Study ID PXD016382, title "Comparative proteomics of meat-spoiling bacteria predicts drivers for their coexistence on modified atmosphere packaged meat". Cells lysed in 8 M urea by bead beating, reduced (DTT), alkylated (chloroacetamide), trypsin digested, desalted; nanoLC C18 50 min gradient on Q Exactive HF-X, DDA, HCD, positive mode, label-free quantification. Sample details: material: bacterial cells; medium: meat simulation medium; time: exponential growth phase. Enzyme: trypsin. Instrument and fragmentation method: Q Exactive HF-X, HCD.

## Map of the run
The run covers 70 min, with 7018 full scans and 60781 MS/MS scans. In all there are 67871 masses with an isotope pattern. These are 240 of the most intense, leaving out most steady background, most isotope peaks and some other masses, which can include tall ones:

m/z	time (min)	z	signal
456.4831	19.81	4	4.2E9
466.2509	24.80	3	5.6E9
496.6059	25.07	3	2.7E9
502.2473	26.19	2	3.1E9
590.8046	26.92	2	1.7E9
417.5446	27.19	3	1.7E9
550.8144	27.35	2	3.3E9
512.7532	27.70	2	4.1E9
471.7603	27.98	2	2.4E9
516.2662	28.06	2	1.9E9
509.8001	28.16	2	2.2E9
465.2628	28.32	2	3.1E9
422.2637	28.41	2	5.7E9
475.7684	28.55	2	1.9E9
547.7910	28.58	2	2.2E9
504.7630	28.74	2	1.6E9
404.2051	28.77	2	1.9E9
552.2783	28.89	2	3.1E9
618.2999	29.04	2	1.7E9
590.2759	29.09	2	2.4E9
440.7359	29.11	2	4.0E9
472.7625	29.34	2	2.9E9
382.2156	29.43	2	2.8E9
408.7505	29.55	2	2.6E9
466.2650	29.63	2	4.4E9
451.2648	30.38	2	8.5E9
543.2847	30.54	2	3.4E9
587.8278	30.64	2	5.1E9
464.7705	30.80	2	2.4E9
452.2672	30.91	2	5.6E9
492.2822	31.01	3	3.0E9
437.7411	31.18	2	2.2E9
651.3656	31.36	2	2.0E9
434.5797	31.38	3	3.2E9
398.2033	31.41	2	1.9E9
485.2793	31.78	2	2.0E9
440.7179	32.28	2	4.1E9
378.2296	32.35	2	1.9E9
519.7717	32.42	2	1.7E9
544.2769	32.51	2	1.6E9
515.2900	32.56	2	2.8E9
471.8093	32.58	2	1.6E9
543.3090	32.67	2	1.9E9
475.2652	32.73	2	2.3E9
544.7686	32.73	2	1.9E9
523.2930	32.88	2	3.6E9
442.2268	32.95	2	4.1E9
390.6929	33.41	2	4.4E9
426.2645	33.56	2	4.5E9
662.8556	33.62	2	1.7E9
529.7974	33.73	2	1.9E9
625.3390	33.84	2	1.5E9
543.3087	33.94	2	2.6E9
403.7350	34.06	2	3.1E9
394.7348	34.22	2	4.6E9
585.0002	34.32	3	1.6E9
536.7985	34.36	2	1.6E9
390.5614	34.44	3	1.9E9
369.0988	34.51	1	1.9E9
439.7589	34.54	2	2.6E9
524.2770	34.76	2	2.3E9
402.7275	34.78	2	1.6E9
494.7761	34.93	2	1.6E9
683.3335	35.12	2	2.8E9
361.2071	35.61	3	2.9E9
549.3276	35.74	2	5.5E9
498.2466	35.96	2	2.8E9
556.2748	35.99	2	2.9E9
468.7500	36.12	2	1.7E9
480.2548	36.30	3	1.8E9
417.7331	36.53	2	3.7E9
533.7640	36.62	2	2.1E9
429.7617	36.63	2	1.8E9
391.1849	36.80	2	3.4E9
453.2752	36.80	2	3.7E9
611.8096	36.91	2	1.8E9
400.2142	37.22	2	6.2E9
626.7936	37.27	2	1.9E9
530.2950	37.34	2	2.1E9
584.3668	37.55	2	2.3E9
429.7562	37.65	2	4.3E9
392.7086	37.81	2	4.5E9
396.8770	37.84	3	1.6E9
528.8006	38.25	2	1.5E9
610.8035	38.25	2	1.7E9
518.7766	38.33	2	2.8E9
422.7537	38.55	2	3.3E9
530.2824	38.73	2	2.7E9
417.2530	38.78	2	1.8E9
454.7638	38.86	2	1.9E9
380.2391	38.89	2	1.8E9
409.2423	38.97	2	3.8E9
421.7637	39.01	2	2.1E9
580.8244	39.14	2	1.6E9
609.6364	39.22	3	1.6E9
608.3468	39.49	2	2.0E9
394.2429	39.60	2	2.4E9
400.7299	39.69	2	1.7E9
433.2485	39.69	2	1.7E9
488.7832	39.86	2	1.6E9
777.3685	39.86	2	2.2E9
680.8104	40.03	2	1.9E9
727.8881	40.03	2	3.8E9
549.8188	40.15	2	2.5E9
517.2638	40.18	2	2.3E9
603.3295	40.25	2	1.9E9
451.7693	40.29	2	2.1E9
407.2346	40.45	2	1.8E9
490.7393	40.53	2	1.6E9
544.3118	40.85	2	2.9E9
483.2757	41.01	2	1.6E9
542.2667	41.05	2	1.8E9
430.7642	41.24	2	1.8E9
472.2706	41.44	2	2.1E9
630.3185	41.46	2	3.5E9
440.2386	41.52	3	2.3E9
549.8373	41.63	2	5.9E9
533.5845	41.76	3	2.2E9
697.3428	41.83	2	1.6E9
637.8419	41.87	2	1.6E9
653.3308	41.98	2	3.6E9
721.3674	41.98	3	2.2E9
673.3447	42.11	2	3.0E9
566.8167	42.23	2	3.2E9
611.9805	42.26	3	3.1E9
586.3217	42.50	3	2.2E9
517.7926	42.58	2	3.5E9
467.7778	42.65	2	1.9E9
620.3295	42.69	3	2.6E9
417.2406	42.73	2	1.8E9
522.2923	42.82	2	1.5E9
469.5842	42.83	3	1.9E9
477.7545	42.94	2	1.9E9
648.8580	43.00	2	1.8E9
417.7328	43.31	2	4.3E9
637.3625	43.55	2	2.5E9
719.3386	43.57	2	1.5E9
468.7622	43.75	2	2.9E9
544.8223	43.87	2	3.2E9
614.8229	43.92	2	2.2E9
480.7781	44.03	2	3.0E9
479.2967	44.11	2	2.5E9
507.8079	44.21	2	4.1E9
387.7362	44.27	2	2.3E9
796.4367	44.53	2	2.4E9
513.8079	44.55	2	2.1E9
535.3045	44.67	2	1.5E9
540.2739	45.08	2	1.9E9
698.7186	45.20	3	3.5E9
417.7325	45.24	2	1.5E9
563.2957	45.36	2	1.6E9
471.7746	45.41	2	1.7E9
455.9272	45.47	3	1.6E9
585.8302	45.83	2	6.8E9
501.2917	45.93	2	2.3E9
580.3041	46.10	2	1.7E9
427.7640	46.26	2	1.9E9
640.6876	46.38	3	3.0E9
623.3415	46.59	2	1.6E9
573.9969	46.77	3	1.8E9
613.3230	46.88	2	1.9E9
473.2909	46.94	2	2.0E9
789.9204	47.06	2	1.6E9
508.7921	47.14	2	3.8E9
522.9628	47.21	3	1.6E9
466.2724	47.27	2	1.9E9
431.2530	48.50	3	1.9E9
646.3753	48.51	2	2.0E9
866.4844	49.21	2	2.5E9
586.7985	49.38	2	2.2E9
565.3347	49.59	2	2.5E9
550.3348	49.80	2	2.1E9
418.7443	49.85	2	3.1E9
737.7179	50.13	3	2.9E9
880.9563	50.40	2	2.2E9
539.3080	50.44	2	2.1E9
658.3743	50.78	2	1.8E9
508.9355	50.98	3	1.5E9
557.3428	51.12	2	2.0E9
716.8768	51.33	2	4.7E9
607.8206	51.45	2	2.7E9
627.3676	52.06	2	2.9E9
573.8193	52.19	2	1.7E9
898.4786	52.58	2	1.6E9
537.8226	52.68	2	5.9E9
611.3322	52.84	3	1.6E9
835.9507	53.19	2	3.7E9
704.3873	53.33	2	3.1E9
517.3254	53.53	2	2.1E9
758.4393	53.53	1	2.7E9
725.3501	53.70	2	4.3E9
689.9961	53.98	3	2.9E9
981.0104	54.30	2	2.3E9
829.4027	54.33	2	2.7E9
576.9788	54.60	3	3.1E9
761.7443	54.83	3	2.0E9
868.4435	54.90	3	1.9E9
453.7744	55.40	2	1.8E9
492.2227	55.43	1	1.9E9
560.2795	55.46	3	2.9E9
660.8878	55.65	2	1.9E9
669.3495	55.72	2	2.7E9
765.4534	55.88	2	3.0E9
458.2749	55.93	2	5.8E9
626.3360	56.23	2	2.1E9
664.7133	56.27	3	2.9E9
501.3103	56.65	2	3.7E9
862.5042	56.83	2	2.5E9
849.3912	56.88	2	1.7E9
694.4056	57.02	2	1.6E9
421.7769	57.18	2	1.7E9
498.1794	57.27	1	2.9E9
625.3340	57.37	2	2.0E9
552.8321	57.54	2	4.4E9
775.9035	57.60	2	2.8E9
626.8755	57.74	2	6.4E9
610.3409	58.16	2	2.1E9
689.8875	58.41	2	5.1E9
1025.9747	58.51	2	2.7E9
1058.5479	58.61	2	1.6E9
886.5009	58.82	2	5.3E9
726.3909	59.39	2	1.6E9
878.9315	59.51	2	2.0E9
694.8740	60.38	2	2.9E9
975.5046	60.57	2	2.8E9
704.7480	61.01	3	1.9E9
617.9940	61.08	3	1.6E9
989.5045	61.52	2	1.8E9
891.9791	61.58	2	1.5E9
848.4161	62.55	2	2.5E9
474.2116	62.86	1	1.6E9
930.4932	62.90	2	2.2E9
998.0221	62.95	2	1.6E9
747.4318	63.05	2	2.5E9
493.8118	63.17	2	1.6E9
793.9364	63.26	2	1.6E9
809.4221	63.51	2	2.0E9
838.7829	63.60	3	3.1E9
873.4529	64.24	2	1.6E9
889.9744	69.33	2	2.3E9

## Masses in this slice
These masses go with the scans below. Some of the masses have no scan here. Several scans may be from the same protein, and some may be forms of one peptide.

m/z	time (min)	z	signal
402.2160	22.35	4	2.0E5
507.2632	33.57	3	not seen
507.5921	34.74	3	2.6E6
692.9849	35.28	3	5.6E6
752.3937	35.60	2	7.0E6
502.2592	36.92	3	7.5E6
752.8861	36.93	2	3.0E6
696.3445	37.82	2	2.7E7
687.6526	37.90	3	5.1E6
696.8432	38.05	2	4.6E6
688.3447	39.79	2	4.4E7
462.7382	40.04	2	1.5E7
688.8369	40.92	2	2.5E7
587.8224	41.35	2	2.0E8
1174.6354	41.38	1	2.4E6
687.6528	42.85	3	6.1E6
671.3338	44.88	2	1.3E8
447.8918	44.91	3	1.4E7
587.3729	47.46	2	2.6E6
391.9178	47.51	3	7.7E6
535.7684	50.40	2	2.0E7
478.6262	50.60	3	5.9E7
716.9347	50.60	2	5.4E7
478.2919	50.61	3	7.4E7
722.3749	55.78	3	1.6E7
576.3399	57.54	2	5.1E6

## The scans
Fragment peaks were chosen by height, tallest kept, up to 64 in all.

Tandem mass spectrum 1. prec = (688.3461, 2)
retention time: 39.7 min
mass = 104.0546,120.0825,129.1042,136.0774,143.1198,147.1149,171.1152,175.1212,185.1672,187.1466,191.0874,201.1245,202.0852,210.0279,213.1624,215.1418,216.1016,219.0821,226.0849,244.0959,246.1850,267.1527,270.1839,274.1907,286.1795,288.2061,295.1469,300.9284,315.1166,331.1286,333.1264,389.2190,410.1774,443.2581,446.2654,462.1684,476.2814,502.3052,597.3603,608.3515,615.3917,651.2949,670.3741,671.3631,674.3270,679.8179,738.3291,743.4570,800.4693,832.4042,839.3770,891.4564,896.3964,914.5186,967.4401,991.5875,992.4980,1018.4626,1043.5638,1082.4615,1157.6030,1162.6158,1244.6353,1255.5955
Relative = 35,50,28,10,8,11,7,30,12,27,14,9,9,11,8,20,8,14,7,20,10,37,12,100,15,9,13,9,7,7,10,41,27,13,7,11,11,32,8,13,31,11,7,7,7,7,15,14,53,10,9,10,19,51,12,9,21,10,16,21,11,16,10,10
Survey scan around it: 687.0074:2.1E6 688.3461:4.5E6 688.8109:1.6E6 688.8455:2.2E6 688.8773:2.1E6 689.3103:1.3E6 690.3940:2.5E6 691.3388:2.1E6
Top hit: MSNENGQIIDVR
Confidence: firm
Not ruled out: n/a
Protein: Rhodanese-like domain-containing protein (KII88_07230, A0AB35G067)
Fragment matches:
104.0546 M immonium
175.1212 y1
191.0874 a2
202.0852 SN internal
216.1016 NE-CO internal
219.0821 b2
226.0849 NE-H2O internal
244.0959 NE internal
274.1907 y2
315.1166 b3-H2O
331.1286 SNE internal
333.1264 b3
389.2190 y3
462.1684 b4
502.3052 y4
615.3917 y5
743.4570 y6
800.4693 y7
914.5186 y8
1043.5638 y9
1157.6030 y10
1244.6353 y11

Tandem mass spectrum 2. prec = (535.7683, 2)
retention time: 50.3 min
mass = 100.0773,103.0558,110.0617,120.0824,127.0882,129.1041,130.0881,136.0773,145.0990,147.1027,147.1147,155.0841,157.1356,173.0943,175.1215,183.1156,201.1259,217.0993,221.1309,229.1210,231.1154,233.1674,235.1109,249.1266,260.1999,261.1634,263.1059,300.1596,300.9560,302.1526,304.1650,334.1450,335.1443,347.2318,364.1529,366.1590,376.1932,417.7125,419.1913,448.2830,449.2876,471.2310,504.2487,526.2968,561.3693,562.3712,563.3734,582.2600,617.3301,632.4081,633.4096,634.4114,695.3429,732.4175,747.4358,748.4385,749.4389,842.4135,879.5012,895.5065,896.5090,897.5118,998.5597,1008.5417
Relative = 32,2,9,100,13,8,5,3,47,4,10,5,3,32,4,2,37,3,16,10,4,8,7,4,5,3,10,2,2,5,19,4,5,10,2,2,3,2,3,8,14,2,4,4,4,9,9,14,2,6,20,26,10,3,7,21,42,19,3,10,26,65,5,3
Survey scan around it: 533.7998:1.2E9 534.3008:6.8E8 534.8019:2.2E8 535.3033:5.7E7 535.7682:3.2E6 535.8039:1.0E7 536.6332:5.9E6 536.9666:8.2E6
Top hit: DIFLYDER
Confidence: firm
Not ruled out: n/a
Protein: Rhodanese-like domain-containing protein (KII88_07230, A0AB35G067)
Fragment matches:
120.0824 F immonium
136.0773 Y immonium
175.1215 y1
201.1259 a2
229.1210 b2
304.1650 y2
376.1932 b3
419.1913 y3
582.2600 y4
695.3429 y5
842.4135 y6

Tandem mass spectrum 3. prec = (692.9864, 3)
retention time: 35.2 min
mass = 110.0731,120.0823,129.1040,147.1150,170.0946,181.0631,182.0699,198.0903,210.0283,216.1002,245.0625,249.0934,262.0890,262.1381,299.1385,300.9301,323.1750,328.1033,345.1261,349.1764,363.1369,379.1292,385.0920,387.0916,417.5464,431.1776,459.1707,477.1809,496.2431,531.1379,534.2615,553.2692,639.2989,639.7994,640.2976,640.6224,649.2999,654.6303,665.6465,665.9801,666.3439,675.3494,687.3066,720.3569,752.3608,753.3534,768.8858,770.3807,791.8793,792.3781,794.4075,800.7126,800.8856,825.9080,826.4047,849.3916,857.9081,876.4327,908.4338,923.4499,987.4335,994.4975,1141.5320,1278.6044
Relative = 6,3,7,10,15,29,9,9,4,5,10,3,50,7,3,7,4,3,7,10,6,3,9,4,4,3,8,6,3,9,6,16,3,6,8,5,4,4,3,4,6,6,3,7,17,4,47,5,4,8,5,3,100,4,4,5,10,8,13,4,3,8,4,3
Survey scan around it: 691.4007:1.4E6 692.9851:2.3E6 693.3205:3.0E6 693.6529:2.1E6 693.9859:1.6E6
Top hit: NM[Oxidation]TNPPQHM[Oxidation]AEQLGFSDK
Confidence: firm
Not ruled out: n/a
Protein: DUF1440 domain-containing protein (KIJ07_00785, A0ABS7V0S3)
Fragment matches:
110.0731 H immonium
120.0823 F immonium
129.1040 y1-H2O
147.1150 y1
198.0903 b2-CH4SO
216.1002 TN internal
245.0625 b2-NH3
249.0934 M[Oxidation]T internal
262.0890 b2
299.1385 b3-CH4SO
323.1750 PPQ internal
345.1261 b3-H2O
349.1764 y3
363.1369 b3
459.1707 b4-H2O
477.1809 b4
496.2431 y4
553.2692 y5
639.7994 y11++
640.2976 y11++ isotope
687.3066 precursor-NH3+++
720.3569 y13-CH4SO++
752.3608 y13++
768.8858 y14-CH4SO++
791.8793 y14-H2O++
792.3781 y14-NH3++
794.4075 y7
800.8856 y14++
825.9080 y15-CH4SO++
826.4047 y15-CH4SO++ isotope
849.3916 y15-NH3++
857.9081 y15++
876.4327 y16-CH4SO++
908.4338 y16++
923.4499 y8
994.4975 y9
1141.5320 y10
1278.6044 y11

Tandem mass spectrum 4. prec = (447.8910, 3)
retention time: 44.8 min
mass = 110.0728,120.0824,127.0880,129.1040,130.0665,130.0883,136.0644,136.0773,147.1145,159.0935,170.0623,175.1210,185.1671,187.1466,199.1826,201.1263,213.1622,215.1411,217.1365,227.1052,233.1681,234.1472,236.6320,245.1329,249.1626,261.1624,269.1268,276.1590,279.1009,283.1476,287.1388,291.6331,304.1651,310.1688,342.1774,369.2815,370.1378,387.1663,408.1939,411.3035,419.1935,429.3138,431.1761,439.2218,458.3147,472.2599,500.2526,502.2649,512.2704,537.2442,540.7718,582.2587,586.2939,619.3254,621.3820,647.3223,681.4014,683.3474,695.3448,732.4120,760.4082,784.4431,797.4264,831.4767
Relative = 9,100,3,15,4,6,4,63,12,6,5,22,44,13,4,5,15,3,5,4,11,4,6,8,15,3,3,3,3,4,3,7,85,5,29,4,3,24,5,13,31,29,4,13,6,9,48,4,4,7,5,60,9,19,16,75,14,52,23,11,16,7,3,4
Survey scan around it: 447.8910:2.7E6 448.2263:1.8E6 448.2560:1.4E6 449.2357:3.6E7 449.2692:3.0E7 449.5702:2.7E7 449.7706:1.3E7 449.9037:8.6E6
Relative to scan 2, this peptide measures about 271.13 Da heavier. Shared peaks include that scan's y1, y2, y3, y4 and y5. Shifted by that mass: that scan's b2 to 500.2526 (b4 here), b3 to 647.3223 (b5 here).
Top hit: DRDIFLYDER
Confidence: firm
Not ruled out: n/a
Protein: Rhodanese-like domain-containing protein (KII88_07230, A0AB35G067)
Fragment matches:
120.0824 F immonium
136.0773 Y immonium
175.1210 y1
233.1681 IF-CO internal
261.1624 IF internal
279.1009 YD internal
287.1388 y2-NH3
291.6331 y4++
304.1651 y2
370.1378 b3-NH3
387.1663 b3
419.1935 y3
472.2599 a4
500.2526 b4
582.2587 y4
619.3254 a5
647.3223 b5
695.3448 y5
732.4120 a6
760.4082 b6

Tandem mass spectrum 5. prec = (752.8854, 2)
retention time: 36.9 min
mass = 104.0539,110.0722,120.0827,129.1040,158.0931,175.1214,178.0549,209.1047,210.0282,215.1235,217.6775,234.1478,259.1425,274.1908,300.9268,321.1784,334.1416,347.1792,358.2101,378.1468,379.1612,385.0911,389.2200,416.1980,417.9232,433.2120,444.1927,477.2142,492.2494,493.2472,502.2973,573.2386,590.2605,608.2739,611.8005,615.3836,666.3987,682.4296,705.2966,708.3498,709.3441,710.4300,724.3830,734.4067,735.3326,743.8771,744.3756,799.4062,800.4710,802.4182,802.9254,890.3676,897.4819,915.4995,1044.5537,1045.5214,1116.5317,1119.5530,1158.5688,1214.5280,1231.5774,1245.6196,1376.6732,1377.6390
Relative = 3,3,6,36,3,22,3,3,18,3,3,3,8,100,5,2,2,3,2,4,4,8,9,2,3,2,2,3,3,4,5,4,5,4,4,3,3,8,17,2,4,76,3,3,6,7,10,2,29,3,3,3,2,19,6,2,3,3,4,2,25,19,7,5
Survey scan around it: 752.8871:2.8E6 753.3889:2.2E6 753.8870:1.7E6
Against scan 1, this peptide measures about 129.08 Da heavier. Shared peaks include that scan's y1, y2, y3, y4, y5 and y7.
Top hit: KMSNEN[Deamidated]GQIIDVR
Confidence: firm
Not ruled out: n/a
Protein: Rhodanese-like domain-containing protein (KII88_07230, A0AB35G067)
Fragment matches:
104.0539 M immonium
158.0931 y1-NH3
175.1214 y1
274.1908 y2
347.1792 b3
389.2200 y3
444.1927 b4-NH3
502.2973 y4
573.2386 b5-NH3
590.2605 b5
615.3836 y5
705.2966 b6
743.8771 precursor-H2O++
744.3756 precursor-NH3++
800.4710 y7
890.3676 b8
897.4819 y8-H2O
915.4995 y8
1044.5537 y9
1116.5317 b10
1158.5688 y10
1214.5280 b11-NH3
1231.5774 b11
1245.6196 y11
1376.6732 y12

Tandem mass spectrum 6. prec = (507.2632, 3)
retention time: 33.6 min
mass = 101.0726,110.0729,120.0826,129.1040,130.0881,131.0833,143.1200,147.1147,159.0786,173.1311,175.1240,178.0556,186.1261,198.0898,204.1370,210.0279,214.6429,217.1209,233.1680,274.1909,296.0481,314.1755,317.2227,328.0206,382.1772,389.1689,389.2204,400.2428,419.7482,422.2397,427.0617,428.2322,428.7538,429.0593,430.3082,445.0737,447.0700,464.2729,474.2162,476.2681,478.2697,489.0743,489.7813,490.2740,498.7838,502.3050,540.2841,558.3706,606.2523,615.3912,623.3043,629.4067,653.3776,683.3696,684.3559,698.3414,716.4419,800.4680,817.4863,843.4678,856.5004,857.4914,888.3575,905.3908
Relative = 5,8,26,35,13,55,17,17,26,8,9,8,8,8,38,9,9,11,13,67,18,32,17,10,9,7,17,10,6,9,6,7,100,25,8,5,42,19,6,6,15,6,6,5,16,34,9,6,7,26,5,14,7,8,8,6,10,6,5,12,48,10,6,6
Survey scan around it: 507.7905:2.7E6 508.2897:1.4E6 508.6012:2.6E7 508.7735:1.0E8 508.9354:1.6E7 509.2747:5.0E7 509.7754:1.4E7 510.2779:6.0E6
Against scan 5, this peptide measures about 15.01 Da heavier. The peaks in common include that scan's y1, y2, y3, y4, y5 and y7. Moved by the same mass: that scan's b8 to 905.3908.
Top hit: KM[Oxidation]SNENGQIIDVR
Confidence: firm
Not ruled out: n/a
Protein: Rhodanese-like domain-containing protein (KII88_07230, A0AB35G067)
Fragment matches:
101.0726 Q immonium
175.1240 y1
274.1909 y2
389.1689 b7++
389.2204 y3
502.3050 y4
615.3912 y5
800.4680 y7
888.3575 b8-NH3
905.3908 b8

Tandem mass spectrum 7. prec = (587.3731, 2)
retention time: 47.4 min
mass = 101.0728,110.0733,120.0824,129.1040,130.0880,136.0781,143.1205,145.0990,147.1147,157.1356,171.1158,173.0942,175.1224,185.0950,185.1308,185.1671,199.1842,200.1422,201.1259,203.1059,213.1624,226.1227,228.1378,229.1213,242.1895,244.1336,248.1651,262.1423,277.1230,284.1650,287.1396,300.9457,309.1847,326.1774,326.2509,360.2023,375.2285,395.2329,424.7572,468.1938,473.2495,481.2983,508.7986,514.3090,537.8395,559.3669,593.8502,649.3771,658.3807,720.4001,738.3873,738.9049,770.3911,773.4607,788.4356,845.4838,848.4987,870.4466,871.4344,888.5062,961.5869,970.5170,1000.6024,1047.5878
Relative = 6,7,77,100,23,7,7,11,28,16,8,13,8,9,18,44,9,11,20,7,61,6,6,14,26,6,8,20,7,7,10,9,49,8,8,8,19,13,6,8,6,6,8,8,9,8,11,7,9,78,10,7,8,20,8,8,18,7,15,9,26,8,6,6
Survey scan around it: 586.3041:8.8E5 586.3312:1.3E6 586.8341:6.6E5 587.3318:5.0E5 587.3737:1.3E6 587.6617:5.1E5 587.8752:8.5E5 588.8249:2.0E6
Top hit: VLLKPIDFTK
Confidence: firm
Not ruled out: n/a
Protein: Rhodanese-like domain-containing protein (KII88_07230, A0AB35G067)
Fragment matches:
120.0824 F immonium
129.1040 y1-H2O
130.0880 y1-NH3
147.1147 y1
185.1671 a2
213.1624 b2
248.1651 y2
326.1774 PID internal
326.2509 b3
395.2329 y3
424.7572 y7++
481.2983 y8++
537.8395 y9++
720.4001 y6
848.4987 y7
961.5869 y8

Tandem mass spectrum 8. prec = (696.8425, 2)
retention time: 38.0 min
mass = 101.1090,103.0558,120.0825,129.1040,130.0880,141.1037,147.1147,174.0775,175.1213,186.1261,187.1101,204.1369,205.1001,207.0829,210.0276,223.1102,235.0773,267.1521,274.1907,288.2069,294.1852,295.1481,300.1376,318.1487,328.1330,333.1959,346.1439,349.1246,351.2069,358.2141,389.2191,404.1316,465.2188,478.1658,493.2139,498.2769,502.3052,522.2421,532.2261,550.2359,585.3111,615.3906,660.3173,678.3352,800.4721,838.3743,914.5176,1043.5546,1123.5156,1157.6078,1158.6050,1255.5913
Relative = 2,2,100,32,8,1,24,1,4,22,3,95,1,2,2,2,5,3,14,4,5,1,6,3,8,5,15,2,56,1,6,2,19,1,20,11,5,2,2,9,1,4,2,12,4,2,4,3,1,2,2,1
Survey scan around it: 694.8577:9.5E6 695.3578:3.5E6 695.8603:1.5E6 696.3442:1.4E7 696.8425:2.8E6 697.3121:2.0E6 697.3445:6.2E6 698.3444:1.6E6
Top hit: M[Oxidation]SNENGQIIDVR as its M+1 isotope
Confidence: good
Not ruled out: n/a
Protein: Rhodanese-like domain-containing protein (KII88_07230, A0AB35G067)
Fragment matches:
175.1213 y1
207.0829 a2
235.0773 b2
274.1907 y2
349.1246 b3
389.2191 y3
478.1658 b4
502.3052 y4
615.3906 y5
800.4721 y7
914.5176 y8
1043.5546 y9
1157.6078 y10
1158.6050 y10 isotope

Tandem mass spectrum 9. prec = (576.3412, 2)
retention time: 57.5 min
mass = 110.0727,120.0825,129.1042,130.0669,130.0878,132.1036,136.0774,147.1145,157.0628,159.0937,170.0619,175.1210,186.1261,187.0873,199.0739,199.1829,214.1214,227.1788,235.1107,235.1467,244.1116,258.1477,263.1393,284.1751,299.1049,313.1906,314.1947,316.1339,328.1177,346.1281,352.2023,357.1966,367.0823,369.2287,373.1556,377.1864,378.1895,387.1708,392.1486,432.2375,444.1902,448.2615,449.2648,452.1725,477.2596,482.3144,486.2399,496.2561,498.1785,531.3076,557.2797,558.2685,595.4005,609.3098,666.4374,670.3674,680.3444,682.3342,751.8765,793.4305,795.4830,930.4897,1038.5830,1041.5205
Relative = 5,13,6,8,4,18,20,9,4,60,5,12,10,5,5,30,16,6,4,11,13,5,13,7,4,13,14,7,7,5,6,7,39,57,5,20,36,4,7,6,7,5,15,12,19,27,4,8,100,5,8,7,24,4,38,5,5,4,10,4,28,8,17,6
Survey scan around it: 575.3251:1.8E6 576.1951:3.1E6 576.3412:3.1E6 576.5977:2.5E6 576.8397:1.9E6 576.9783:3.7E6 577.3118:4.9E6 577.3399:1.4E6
Top hit: IGWEALLPPR
Confidence: good
Not ruled out: IGWEAILPPR (speculative)
Mass alone cannot separate the I and L versions.
Protein: DUF1440 domain-containing protein (KIJ07_00785, A0ABS7V0S3)
Fragment matches (top candidate):
159.0937 W immonium
175.1210 y1
352.2023 y3-NH3
357.1966 b3
369.2287 y3
373.1556 GWE internal
387.1708 WEA internal
444.1902 GWEA internal
482.3144 y4
486.2399 b4
557.2797 b5
595.4005 y5
666.4374 y6
670.3674 b6
795.4830 y7
1038.5830 y9
Another precursor seems to contribute: LIDTEVQHLAFWEK, 3+, precursor 576.98. Ions: y1 147.1145, b2 227.1788, y4 609.3098, y5 680.3444, y6 793.4305, y7 930.4897

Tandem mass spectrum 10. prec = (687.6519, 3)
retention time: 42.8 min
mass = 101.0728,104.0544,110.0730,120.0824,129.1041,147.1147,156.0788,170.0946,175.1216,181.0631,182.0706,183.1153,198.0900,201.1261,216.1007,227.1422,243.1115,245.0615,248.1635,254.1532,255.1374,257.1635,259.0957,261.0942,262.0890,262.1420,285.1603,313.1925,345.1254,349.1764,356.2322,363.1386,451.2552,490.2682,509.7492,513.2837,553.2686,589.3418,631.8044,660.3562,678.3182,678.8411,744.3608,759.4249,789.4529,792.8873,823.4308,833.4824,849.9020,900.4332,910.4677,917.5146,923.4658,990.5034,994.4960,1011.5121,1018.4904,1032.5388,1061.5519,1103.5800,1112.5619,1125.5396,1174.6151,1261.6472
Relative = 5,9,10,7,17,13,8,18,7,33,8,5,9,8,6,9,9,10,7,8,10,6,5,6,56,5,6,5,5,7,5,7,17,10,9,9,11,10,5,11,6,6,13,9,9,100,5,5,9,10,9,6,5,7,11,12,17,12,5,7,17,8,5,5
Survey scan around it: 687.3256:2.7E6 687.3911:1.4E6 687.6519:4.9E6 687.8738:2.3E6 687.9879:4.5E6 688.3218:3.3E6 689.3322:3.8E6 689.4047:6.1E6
Against scan 3, the neutral mass is about 16.00 Da lighter. The peaks in common include scan 3's b2, b3, y1, y3, y5, y8 and y9. Moved by the same mass, divided by the ion's charge: that scan's y10 to 1125.5396, y11++ to 631.8044, y13++ to 744.3608, y14++ to 792.8873, y15++ to 849.9020.
Top hit: NM[Oxidation]TNPPQHMAEQLGFSDK
Confidence: firm
Not ruled out: n/a
Protein: DUF1440 domain-containing protein (KIJ07_00785, A0ABS7V0S3)
Fragment matches:
101.0728 Q immonium
104.0544 M immonium
110.0730 H immonium
120.0824 F immonium
129.1041 y1-H2O
147.1147 y1
198.0900 b2-CH4SO
216.1007 TN internal
245.0615 b2-NH3
262.0890 b2
262.1420 y2
345.1254 b3-H2O
349.1764 y3
363.1386 b3
553.2686 y5
631.8044 y11++
744.3608 y13++
792.8873 y14++
849.9020 y15++
900.4332 y16++
923.4658 y8
994.4960 y9
1125.5396 y10
Another precursor seems to contribute: ISAADQTVVSIDR, 2+, precursor 687.87. Ions: y1 175.1216, b2 201.1261, y4 490.2682, y5 589.3418, y7 789.4529, y8 917.5146, y9 1032.5388, y10 1103.5800, y11 1174.6151, y12 1261.6472

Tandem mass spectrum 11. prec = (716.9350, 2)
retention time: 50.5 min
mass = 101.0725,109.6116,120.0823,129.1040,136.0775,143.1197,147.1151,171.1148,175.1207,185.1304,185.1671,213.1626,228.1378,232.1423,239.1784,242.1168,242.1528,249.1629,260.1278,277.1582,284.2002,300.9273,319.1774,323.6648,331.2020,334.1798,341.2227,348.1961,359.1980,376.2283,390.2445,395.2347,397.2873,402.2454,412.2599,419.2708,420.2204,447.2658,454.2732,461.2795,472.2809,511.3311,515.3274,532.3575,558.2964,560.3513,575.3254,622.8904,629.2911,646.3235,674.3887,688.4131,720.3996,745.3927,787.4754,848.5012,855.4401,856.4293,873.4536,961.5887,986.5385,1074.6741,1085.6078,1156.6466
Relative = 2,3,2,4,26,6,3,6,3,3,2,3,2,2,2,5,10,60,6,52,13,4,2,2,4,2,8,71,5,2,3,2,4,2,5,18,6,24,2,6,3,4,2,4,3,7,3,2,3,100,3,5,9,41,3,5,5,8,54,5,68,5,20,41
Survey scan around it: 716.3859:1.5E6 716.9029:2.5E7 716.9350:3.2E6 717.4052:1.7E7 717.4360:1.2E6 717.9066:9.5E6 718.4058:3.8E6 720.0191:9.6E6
Relative to scan 7, this peptide measures about 259.12 Da heavier. Shared peaks include that scan's y1, y3, y6, y7 and y8. Shifted by that mass: scan 7's b2 to 472.2809 (b5 here).
Top hit: TSAVLLKPIDFTK
Confidence: good
Not ruled out: n/a
Protein: Rhodanese-like domain-containing protein (KII88_07230, A0AB35G067)
Fragment matches:
120.0823 F immonium
129.1040 y1-H2O
147.1151 y1
242.1168 b3-H2O
260.1278 b3
331.2020 a4
359.1980 b4
395.2347 y3
454.2732 b5-H2O
472.2809 b5
622.8904 y11++
720.3996 y6
848.5012 y7
961.5887 y8
1074.6741 y9
Another precursor seems to contribute: YIAVLQVPETSGR, 2+, precursor 716.90. Ions: y1 175.1207, y2 232.1423, b2 277.1582, y3 319.1774, b3 348.1961, b4 447.2658, b5 560.3513, y6 646.3235, b6 688.4131, y7 745.3927, y8 873.4536, y9 986.5385, y10 1085.6078, y11 1156.6466

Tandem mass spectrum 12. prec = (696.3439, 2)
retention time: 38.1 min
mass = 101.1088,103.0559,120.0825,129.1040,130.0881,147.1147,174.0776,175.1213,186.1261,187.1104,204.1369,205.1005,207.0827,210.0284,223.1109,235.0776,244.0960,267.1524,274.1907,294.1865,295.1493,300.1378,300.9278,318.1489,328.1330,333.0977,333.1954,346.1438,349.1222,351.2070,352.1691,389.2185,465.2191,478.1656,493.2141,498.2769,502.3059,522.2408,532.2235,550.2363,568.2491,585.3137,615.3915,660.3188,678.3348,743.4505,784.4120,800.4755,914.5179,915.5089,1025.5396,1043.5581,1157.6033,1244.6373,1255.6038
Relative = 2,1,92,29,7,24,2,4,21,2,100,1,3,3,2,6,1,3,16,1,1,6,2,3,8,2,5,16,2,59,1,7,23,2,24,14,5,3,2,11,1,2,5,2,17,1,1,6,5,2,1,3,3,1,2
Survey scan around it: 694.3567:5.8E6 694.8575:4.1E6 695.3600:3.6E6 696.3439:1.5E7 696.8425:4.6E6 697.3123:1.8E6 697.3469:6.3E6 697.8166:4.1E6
Compared with scan 1, this peptide measures about 16.00 Da heavier. Shared peaks include scan 1's y4, y5, y6, y7, y8, y9, y10 and y11. Shifted by that mass: that scan's b2 to 235.0776, b3 to 349.1222, b4 to 478.1656.
Top hit: M[Oxidation]SNENGQIIDVR
Confidence: good
Not ruled out: n/a
Protein: Rhodanese-like domain-containing protein (KII88_07230, A0AB35G067)
Fragment matches:
175.1213 y1
207.0827 a2
235.0776 b2
274.1907 y2
349.1222 b3
389.2185 y3
478.1656 b4
502.3059 y4
615.3915 y5
743.4505 y6
800.4755 y7
914.5179 y8
1043.5581 y9
1157.6033 y10
1244.6373 y11

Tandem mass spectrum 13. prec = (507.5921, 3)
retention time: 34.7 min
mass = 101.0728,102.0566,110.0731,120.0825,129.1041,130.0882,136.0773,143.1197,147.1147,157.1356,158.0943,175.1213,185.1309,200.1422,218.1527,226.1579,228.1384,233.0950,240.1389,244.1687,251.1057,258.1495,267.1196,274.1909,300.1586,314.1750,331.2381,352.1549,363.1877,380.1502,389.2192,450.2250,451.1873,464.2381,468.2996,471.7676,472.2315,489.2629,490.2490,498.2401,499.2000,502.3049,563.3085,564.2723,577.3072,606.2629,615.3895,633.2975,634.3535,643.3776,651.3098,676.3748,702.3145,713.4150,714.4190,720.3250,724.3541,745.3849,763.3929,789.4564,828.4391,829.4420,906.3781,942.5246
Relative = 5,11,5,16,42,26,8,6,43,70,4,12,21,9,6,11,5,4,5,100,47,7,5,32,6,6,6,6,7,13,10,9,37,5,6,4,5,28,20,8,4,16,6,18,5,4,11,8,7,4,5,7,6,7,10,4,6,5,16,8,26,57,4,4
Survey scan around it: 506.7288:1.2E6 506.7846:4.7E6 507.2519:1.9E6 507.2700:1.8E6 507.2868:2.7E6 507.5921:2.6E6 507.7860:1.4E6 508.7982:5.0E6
Against scan 6, this peptide measures about 0.99 Da heavier. Recurring here: scan 6's y1, y2, y3, y4 and y5. Shifted by that mass: scan 6's b8 to 906.3781.
Top hit: KM[Oxidation]SNEN[Deamidated]GQIIDVR
Confidence: fair
Not ruled out: n/a
Protein: Rhodanese-like domain-containing protein (KII88_07230, A0AB35G067), if the peptide is right
Fragment matches:
101.0728 Q immonium
102.0566 E immonium
158.0943 y1-NH3
175.1213 y1
274.1909 y2
389.2192 y3
502.3049 y4
606.2629 b5
615.3895 y5
906.3781 b8

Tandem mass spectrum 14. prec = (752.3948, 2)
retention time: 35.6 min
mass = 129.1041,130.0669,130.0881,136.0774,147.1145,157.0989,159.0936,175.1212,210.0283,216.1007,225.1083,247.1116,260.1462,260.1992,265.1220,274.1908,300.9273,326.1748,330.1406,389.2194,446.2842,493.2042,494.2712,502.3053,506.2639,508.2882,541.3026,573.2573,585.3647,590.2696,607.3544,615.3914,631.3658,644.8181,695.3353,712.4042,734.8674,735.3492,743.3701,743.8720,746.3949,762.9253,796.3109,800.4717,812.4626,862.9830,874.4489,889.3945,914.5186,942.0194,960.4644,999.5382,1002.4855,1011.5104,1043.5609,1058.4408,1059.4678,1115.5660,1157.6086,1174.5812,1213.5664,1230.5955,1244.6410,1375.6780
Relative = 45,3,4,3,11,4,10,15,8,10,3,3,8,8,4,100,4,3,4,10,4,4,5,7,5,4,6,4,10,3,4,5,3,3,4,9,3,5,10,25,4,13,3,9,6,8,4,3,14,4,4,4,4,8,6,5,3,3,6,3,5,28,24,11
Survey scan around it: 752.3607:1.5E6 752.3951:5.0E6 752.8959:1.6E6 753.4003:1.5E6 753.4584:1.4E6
Relative to scan 5, this peptide measures about 0.98 Da lighter. The peaks in common include scan 5's b5, y1, y2, y3, y4, y5 and y7. Shifted by that mass: scan 5's b8 to 889.3945, b10 to 1115.5660, b11 to 1230.5955, y8 to 914.5186, y9 to 1043.5609.
Top hit: KMSNENGQIIDVR
Confidence: firm
Not ruled out: n/a
Protein: Rhodanese-like domain-containing protein (KII88_07230, A0AB35G067)
Fragment matches:
175.1212 y1
260.1462 b2
274.1908 y2
389.2194 y3
502.3053 y4
590.2696 b5
615.3914 y5
800.4717 y7
889.3945 b8
914.5186 y8
1002.4855 b9
1043.5609 y9
1115.5660 b10
1157.6086 y10
1213.5664 b11-NH3
1230.5955 b11
1244.6410 y11
1375.6780 y12

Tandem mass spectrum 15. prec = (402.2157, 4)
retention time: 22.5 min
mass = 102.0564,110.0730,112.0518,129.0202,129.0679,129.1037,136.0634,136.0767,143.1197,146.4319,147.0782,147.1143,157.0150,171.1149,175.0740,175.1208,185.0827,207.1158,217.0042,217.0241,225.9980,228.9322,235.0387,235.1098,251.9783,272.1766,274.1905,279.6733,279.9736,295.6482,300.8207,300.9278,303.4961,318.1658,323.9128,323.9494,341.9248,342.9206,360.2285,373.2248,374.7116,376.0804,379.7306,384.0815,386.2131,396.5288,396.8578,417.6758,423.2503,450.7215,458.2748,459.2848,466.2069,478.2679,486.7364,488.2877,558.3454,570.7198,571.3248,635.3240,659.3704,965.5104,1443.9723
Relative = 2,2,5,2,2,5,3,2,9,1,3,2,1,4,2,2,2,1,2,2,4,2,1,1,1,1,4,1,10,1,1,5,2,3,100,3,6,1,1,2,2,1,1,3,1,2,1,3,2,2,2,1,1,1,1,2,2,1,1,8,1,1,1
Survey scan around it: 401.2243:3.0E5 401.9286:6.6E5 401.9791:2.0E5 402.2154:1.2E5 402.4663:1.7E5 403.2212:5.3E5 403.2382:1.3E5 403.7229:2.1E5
Top hit: unknown

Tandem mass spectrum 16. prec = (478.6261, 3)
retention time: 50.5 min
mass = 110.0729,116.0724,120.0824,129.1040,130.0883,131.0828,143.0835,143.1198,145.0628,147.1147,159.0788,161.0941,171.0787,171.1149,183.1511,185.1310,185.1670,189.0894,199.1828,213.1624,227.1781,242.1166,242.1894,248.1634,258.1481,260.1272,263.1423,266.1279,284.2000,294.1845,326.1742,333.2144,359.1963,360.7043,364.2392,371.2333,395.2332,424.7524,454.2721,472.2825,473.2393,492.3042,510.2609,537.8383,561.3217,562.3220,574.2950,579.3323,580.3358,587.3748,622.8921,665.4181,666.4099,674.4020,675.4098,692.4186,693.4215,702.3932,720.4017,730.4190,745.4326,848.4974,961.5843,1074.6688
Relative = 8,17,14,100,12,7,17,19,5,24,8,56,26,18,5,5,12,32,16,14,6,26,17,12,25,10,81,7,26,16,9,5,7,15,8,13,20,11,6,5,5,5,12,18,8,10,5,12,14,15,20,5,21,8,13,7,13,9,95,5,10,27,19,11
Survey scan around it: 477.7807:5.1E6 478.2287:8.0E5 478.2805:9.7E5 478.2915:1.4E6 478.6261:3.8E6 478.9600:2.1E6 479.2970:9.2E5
Top hit: TSAVLLKPIDFTK as its M+1 isotope
Confidence: firm
Not ruled out: n/a
Protein: Rhodanese-like domain-containing protein (KII88_07230, A0AB35G067)
Fragment matches:
116.0724 y2-NH3++
120.0824 F immonium
129.1040 y1-H2O
130.0883 y1-NH3
131.0828 SA-CO internal
143.1198 AV-CO internal
147.1147 y1
159.0788 SA internal
161.0941 a2
171.0787 b2-H2O
171.1149 AV internal
185.1670 VL-CO internal
189.0894 b2
199.1828 LL-CO internal
213.1624 VL internal
227.1781 LL internal
242.1166 b3-H2O
242.1894 LK internal
248.1634 y2
258.1481 SAV internal
260.1272 b3
284.2000 AVL internal
326.1742 PID internal
359.1963 b4
360.7043 y6++
371.2333 SAVL internal
395.2332 y3
424.7524 y7++
454.2721 b5-H2O
472.2825 b5
510.2609 y4
537.8383 y9++
574.2950 PIDFT internal
587.3748 y10++
622.8921 y11++
666.4099 y12++
702.3932 y6-H2O
720.4017 y6
848.4974 y7
961.5843 y8
1074.6688 y9

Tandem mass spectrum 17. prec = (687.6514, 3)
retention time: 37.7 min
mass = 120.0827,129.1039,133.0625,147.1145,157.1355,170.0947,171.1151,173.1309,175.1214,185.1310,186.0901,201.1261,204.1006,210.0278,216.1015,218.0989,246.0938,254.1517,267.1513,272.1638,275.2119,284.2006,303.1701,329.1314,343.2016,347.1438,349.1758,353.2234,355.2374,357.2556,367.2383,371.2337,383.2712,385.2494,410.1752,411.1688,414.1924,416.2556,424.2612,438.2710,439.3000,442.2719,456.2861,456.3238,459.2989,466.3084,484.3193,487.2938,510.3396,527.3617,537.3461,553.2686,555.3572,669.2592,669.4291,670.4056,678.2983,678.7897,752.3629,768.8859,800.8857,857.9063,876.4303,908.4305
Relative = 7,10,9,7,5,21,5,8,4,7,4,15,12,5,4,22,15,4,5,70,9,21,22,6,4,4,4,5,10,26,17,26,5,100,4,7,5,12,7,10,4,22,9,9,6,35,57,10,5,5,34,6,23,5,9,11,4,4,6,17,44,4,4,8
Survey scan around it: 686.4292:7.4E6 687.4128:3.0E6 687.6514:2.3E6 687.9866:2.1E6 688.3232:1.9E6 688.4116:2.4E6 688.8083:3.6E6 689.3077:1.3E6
The same precursor as scan 10, but 5 min earlier. A modification may sit on another residue here, which would move the fragments between the two sites. Shared peaks include that scan's y1, y3 and y5.
Top hit: NMTNPPQHM[Oxidation]AEQLGFSDK
Confidence: good
Not ruled out: n/a
Protein: DUF1440 domain-containing protein (KIJ07_00785, A0ABS7V0S3)
Fragment matches:
120.0827 F immonium
129.1039 y1-H2O
147.1145 y1
218.0989 a2
246.0938 b2
329.1314 b3-H2O
347.1438 b3
349.1758 y3
553.2686 y5
752.3629 y13++
768.8859 y14-CH4SO++
800.8857 y14++
857.9063 y15++
876.4303 y16-CH4SO++
908.4305 y16++

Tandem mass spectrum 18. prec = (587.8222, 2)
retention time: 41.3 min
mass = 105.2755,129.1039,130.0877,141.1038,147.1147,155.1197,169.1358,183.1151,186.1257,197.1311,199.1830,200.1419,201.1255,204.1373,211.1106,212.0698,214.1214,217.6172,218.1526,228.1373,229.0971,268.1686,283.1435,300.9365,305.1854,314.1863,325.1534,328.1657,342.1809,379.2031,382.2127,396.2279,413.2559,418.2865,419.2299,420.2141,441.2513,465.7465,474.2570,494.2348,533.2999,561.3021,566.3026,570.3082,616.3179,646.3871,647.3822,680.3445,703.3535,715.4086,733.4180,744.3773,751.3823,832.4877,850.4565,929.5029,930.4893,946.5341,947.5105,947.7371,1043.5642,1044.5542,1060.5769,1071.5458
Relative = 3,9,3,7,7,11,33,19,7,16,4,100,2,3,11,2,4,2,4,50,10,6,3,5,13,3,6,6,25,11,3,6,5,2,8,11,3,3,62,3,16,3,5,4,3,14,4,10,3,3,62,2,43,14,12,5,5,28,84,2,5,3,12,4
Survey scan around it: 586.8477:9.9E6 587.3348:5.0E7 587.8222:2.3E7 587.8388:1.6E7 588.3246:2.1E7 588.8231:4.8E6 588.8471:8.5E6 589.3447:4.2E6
Top hit: NIPVANFSQGK
Confidence: firm
Not ruled out: n/a
Protein: Rhodanese-like domain-containing protein (KII88_07230, A0AB35G067)
Fragment matches:
129.1039 y1-H2O
130.0877 y1-NH3
147.1147 y1
169.1358 PV-CO internal
186.1257 y2-H2O
197.1311 PV internal
200.1419 a2
204.1373 y2
211.1106 b2-NH3
228.1373 b2
268.1686 PVA internal
314.1863 y3-H2O
382.2127 PVAN internal
419.2299 y4
465.7465 y9-NH3++
474.2570 y9++
566.3026 y5
616.3179 PVANFS internal
680.3445 y6
751.3823 y7
850.4565 y8
929.5029 y9-H2O
947.5105 y9
1043.5642 y10-NH3

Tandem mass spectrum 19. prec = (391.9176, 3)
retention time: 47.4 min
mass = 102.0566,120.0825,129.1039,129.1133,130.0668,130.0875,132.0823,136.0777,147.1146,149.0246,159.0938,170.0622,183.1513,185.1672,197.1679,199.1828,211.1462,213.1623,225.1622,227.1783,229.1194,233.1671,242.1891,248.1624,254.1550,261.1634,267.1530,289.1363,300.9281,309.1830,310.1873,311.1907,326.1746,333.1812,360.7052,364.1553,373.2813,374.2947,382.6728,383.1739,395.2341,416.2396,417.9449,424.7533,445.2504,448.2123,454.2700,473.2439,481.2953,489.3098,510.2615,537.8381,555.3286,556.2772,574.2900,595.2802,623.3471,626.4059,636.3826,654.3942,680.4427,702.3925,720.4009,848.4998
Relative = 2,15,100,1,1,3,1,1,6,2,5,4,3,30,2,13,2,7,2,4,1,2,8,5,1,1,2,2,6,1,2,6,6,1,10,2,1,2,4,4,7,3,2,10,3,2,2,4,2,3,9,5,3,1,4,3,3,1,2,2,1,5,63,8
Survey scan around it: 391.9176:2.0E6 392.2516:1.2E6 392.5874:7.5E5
Same neutral mass as scan 7, in a different charge state and at about the same time. Shared peaks include scan 7's y1, y2, y3, y6, y7, y7++, y8++ and y9++.
Top hit: VLLKPIDFTK
Confidence: firm
Not ruled out: n/a
Protein: Rhodanese-like domain-containing protein (KII88_07230, A0AB35G067)
Fragment matches:
120.0825 F immonium
129.1039 y1-H2O
130.0875 y1-NH3
147.1146 y1
183.1513 PI-CO internal
185.1672 a2
199.1828 LL-CO internal
211.1462 PI internal
213.1623 b2
227.1783 LL internal
229.1194 ID internal
242.1891 LK internal
248.1624 y2
326.1746 PID internal
360.7052 y6++
364.1553 DFT internal
395.2341 y3
416.2396 y7-NH3++
424.7533 y7++
454.2700 KPID internal
473.2439 PIDF internal
481.2953 y8++
510.2615 y4
537.8381 y9++
574.2900 PIDFT internal
623.3471 y5
702.3925 y6-H2O
720.4009 y6
848.4998 y7

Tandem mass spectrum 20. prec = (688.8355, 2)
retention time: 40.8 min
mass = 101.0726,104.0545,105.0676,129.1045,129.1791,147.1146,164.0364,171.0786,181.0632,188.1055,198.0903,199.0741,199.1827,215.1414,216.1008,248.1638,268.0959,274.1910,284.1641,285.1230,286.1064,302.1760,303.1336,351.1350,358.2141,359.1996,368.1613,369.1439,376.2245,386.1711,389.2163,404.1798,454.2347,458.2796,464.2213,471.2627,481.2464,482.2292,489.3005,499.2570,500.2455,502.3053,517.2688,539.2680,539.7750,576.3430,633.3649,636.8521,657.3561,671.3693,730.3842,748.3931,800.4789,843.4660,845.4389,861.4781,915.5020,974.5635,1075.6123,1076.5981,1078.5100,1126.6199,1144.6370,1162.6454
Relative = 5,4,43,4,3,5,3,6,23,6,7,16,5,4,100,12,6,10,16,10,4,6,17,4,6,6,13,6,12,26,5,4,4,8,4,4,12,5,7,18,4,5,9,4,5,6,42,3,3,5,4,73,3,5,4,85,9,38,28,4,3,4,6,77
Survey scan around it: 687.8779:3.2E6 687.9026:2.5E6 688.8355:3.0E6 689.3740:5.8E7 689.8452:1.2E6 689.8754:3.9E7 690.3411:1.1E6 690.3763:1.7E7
Top hit: MSNEN[Deamidated]GQIIDVR
Confidence: speculative
Not ruled out: n/a
Protein: Rhodanese-like domain-containing protein (KII88_07230, A0AB35G067), if the peptide is right
Fragment matches:
104.0545 M immonium
274.1910 y2
389.2163 y3
502.3053 y4
915.5020 y8

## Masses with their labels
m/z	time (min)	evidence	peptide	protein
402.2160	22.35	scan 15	no label	-
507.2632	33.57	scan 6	KM[Oxidation]SNENGQIIDVR	Rhodanese-like domain-containing protein (A0AB35G067)
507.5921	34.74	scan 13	KM[Oxidation]SNEN[Deamidated]GQIIDVR (uncertain)	Rhodanese-like domain-containing protein (A0AB35G067), if the peptide is right
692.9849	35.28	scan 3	NM[Oxidation]TNPPQHM[Oxidation]AEQLGFSDK	DUF1440 domain-containing protein (A0ABS7V0S3)
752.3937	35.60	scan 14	KMSNENGQIIDVR	Rhodanese-like domain-containing protein (A0AB35G067)
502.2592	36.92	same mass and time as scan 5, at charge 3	KMSNEN[Deamidated]GQIIDVR	Rhodanese-like domain-containing protein (A0AB35G067)
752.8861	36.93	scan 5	KMSNEN[Deamidated]GQIIDVR	Rhodanese-like domain-containing protein (A0AB35G067)
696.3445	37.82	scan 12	M[Oxidation]SNENGQIIDVR	Rhodanese-like domain-containing protein (A0AB35G067)
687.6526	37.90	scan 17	NMTNPPQHM[Oxidation]AEQLGFSDK	DUF1440 domain-containing protein (A0ABS7V0S3)
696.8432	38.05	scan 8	M[Oxidation]SNENGQIIDVR as its M+1 isotope	Rhodanese-like domain-containing protein (A0AB35G067)
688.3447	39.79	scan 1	MSNENGQIIDVR	Rhodanese-like domain-containing protein (A0AB35G067)
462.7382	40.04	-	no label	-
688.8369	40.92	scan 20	MSNEN[Deamidated]GQIIDVR (only a guess)	Rhodanese-like domain-containing protein (A0AB35G067), if the peptide is right
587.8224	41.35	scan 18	NIPVANFSQGK	Rhodanese-like domain-containing protein (A0AB35G067)
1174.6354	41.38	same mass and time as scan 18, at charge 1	NIPVANFSQGK	Rhodanese-like domain-containing protein (A0AB35G067)
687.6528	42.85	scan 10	NM[Oxidation]TNPPQHMAEQLGFSDK	DUF1440 domain-containing protein (A0ABS7V0S3)
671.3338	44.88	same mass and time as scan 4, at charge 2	DRDIFLYDER	Rhodanese-like domain-containing protein (A0AB35G067)
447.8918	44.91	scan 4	DRDIFLYDER	Rhodanese-like domain-containing protein (A0AB35G067)
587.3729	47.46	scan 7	VLLKPIDFTK	Rhodanese-like domain-containing protein (A0AB35G067)
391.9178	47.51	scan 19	VLLKPIDFTK	Rhodanese-like domain-containing protein (A0AB35G067)
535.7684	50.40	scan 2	DIFLYDER	Rhodanese-like domain-containing protein (A0AB35G067)
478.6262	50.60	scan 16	TSAVLLKPIDFTK as its M+1 isotope	Rhodanese-like domain-containing protein (A0AB35G067)
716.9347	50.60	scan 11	TSAVLLKPIDFTK	Rhodanese-like domain-containing protein (A0AB35G067)
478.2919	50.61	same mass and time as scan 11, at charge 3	TSAVLLKPIDFTK	Rhodanese-like domain-containing protein (A0AB35G067)
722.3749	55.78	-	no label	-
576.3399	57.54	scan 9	IGWEALLPPR	DUF1440 domain-containing protein (A0ABS7V0S3)

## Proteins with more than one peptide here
- Scans 1, 2, 4, 5, 6, 7, 8, 11, 12, 14, 16, 18 and 19: 7 peptides of Rhodanese-like domain-containing protein (KII88_07230, A0AB35G067). These scans cover residues 31-56, 71-81 and 87-96 of its 133 residues. Scans 13 and 20 may belong here too.
- Scans 3, 9, 10 and 17: 2 peptides of DUF1440 domain-containing protein (KIJ07_00785, A0ABS7V0S3). These scans cover residues 34-43 and 48-65 of its 179 residues.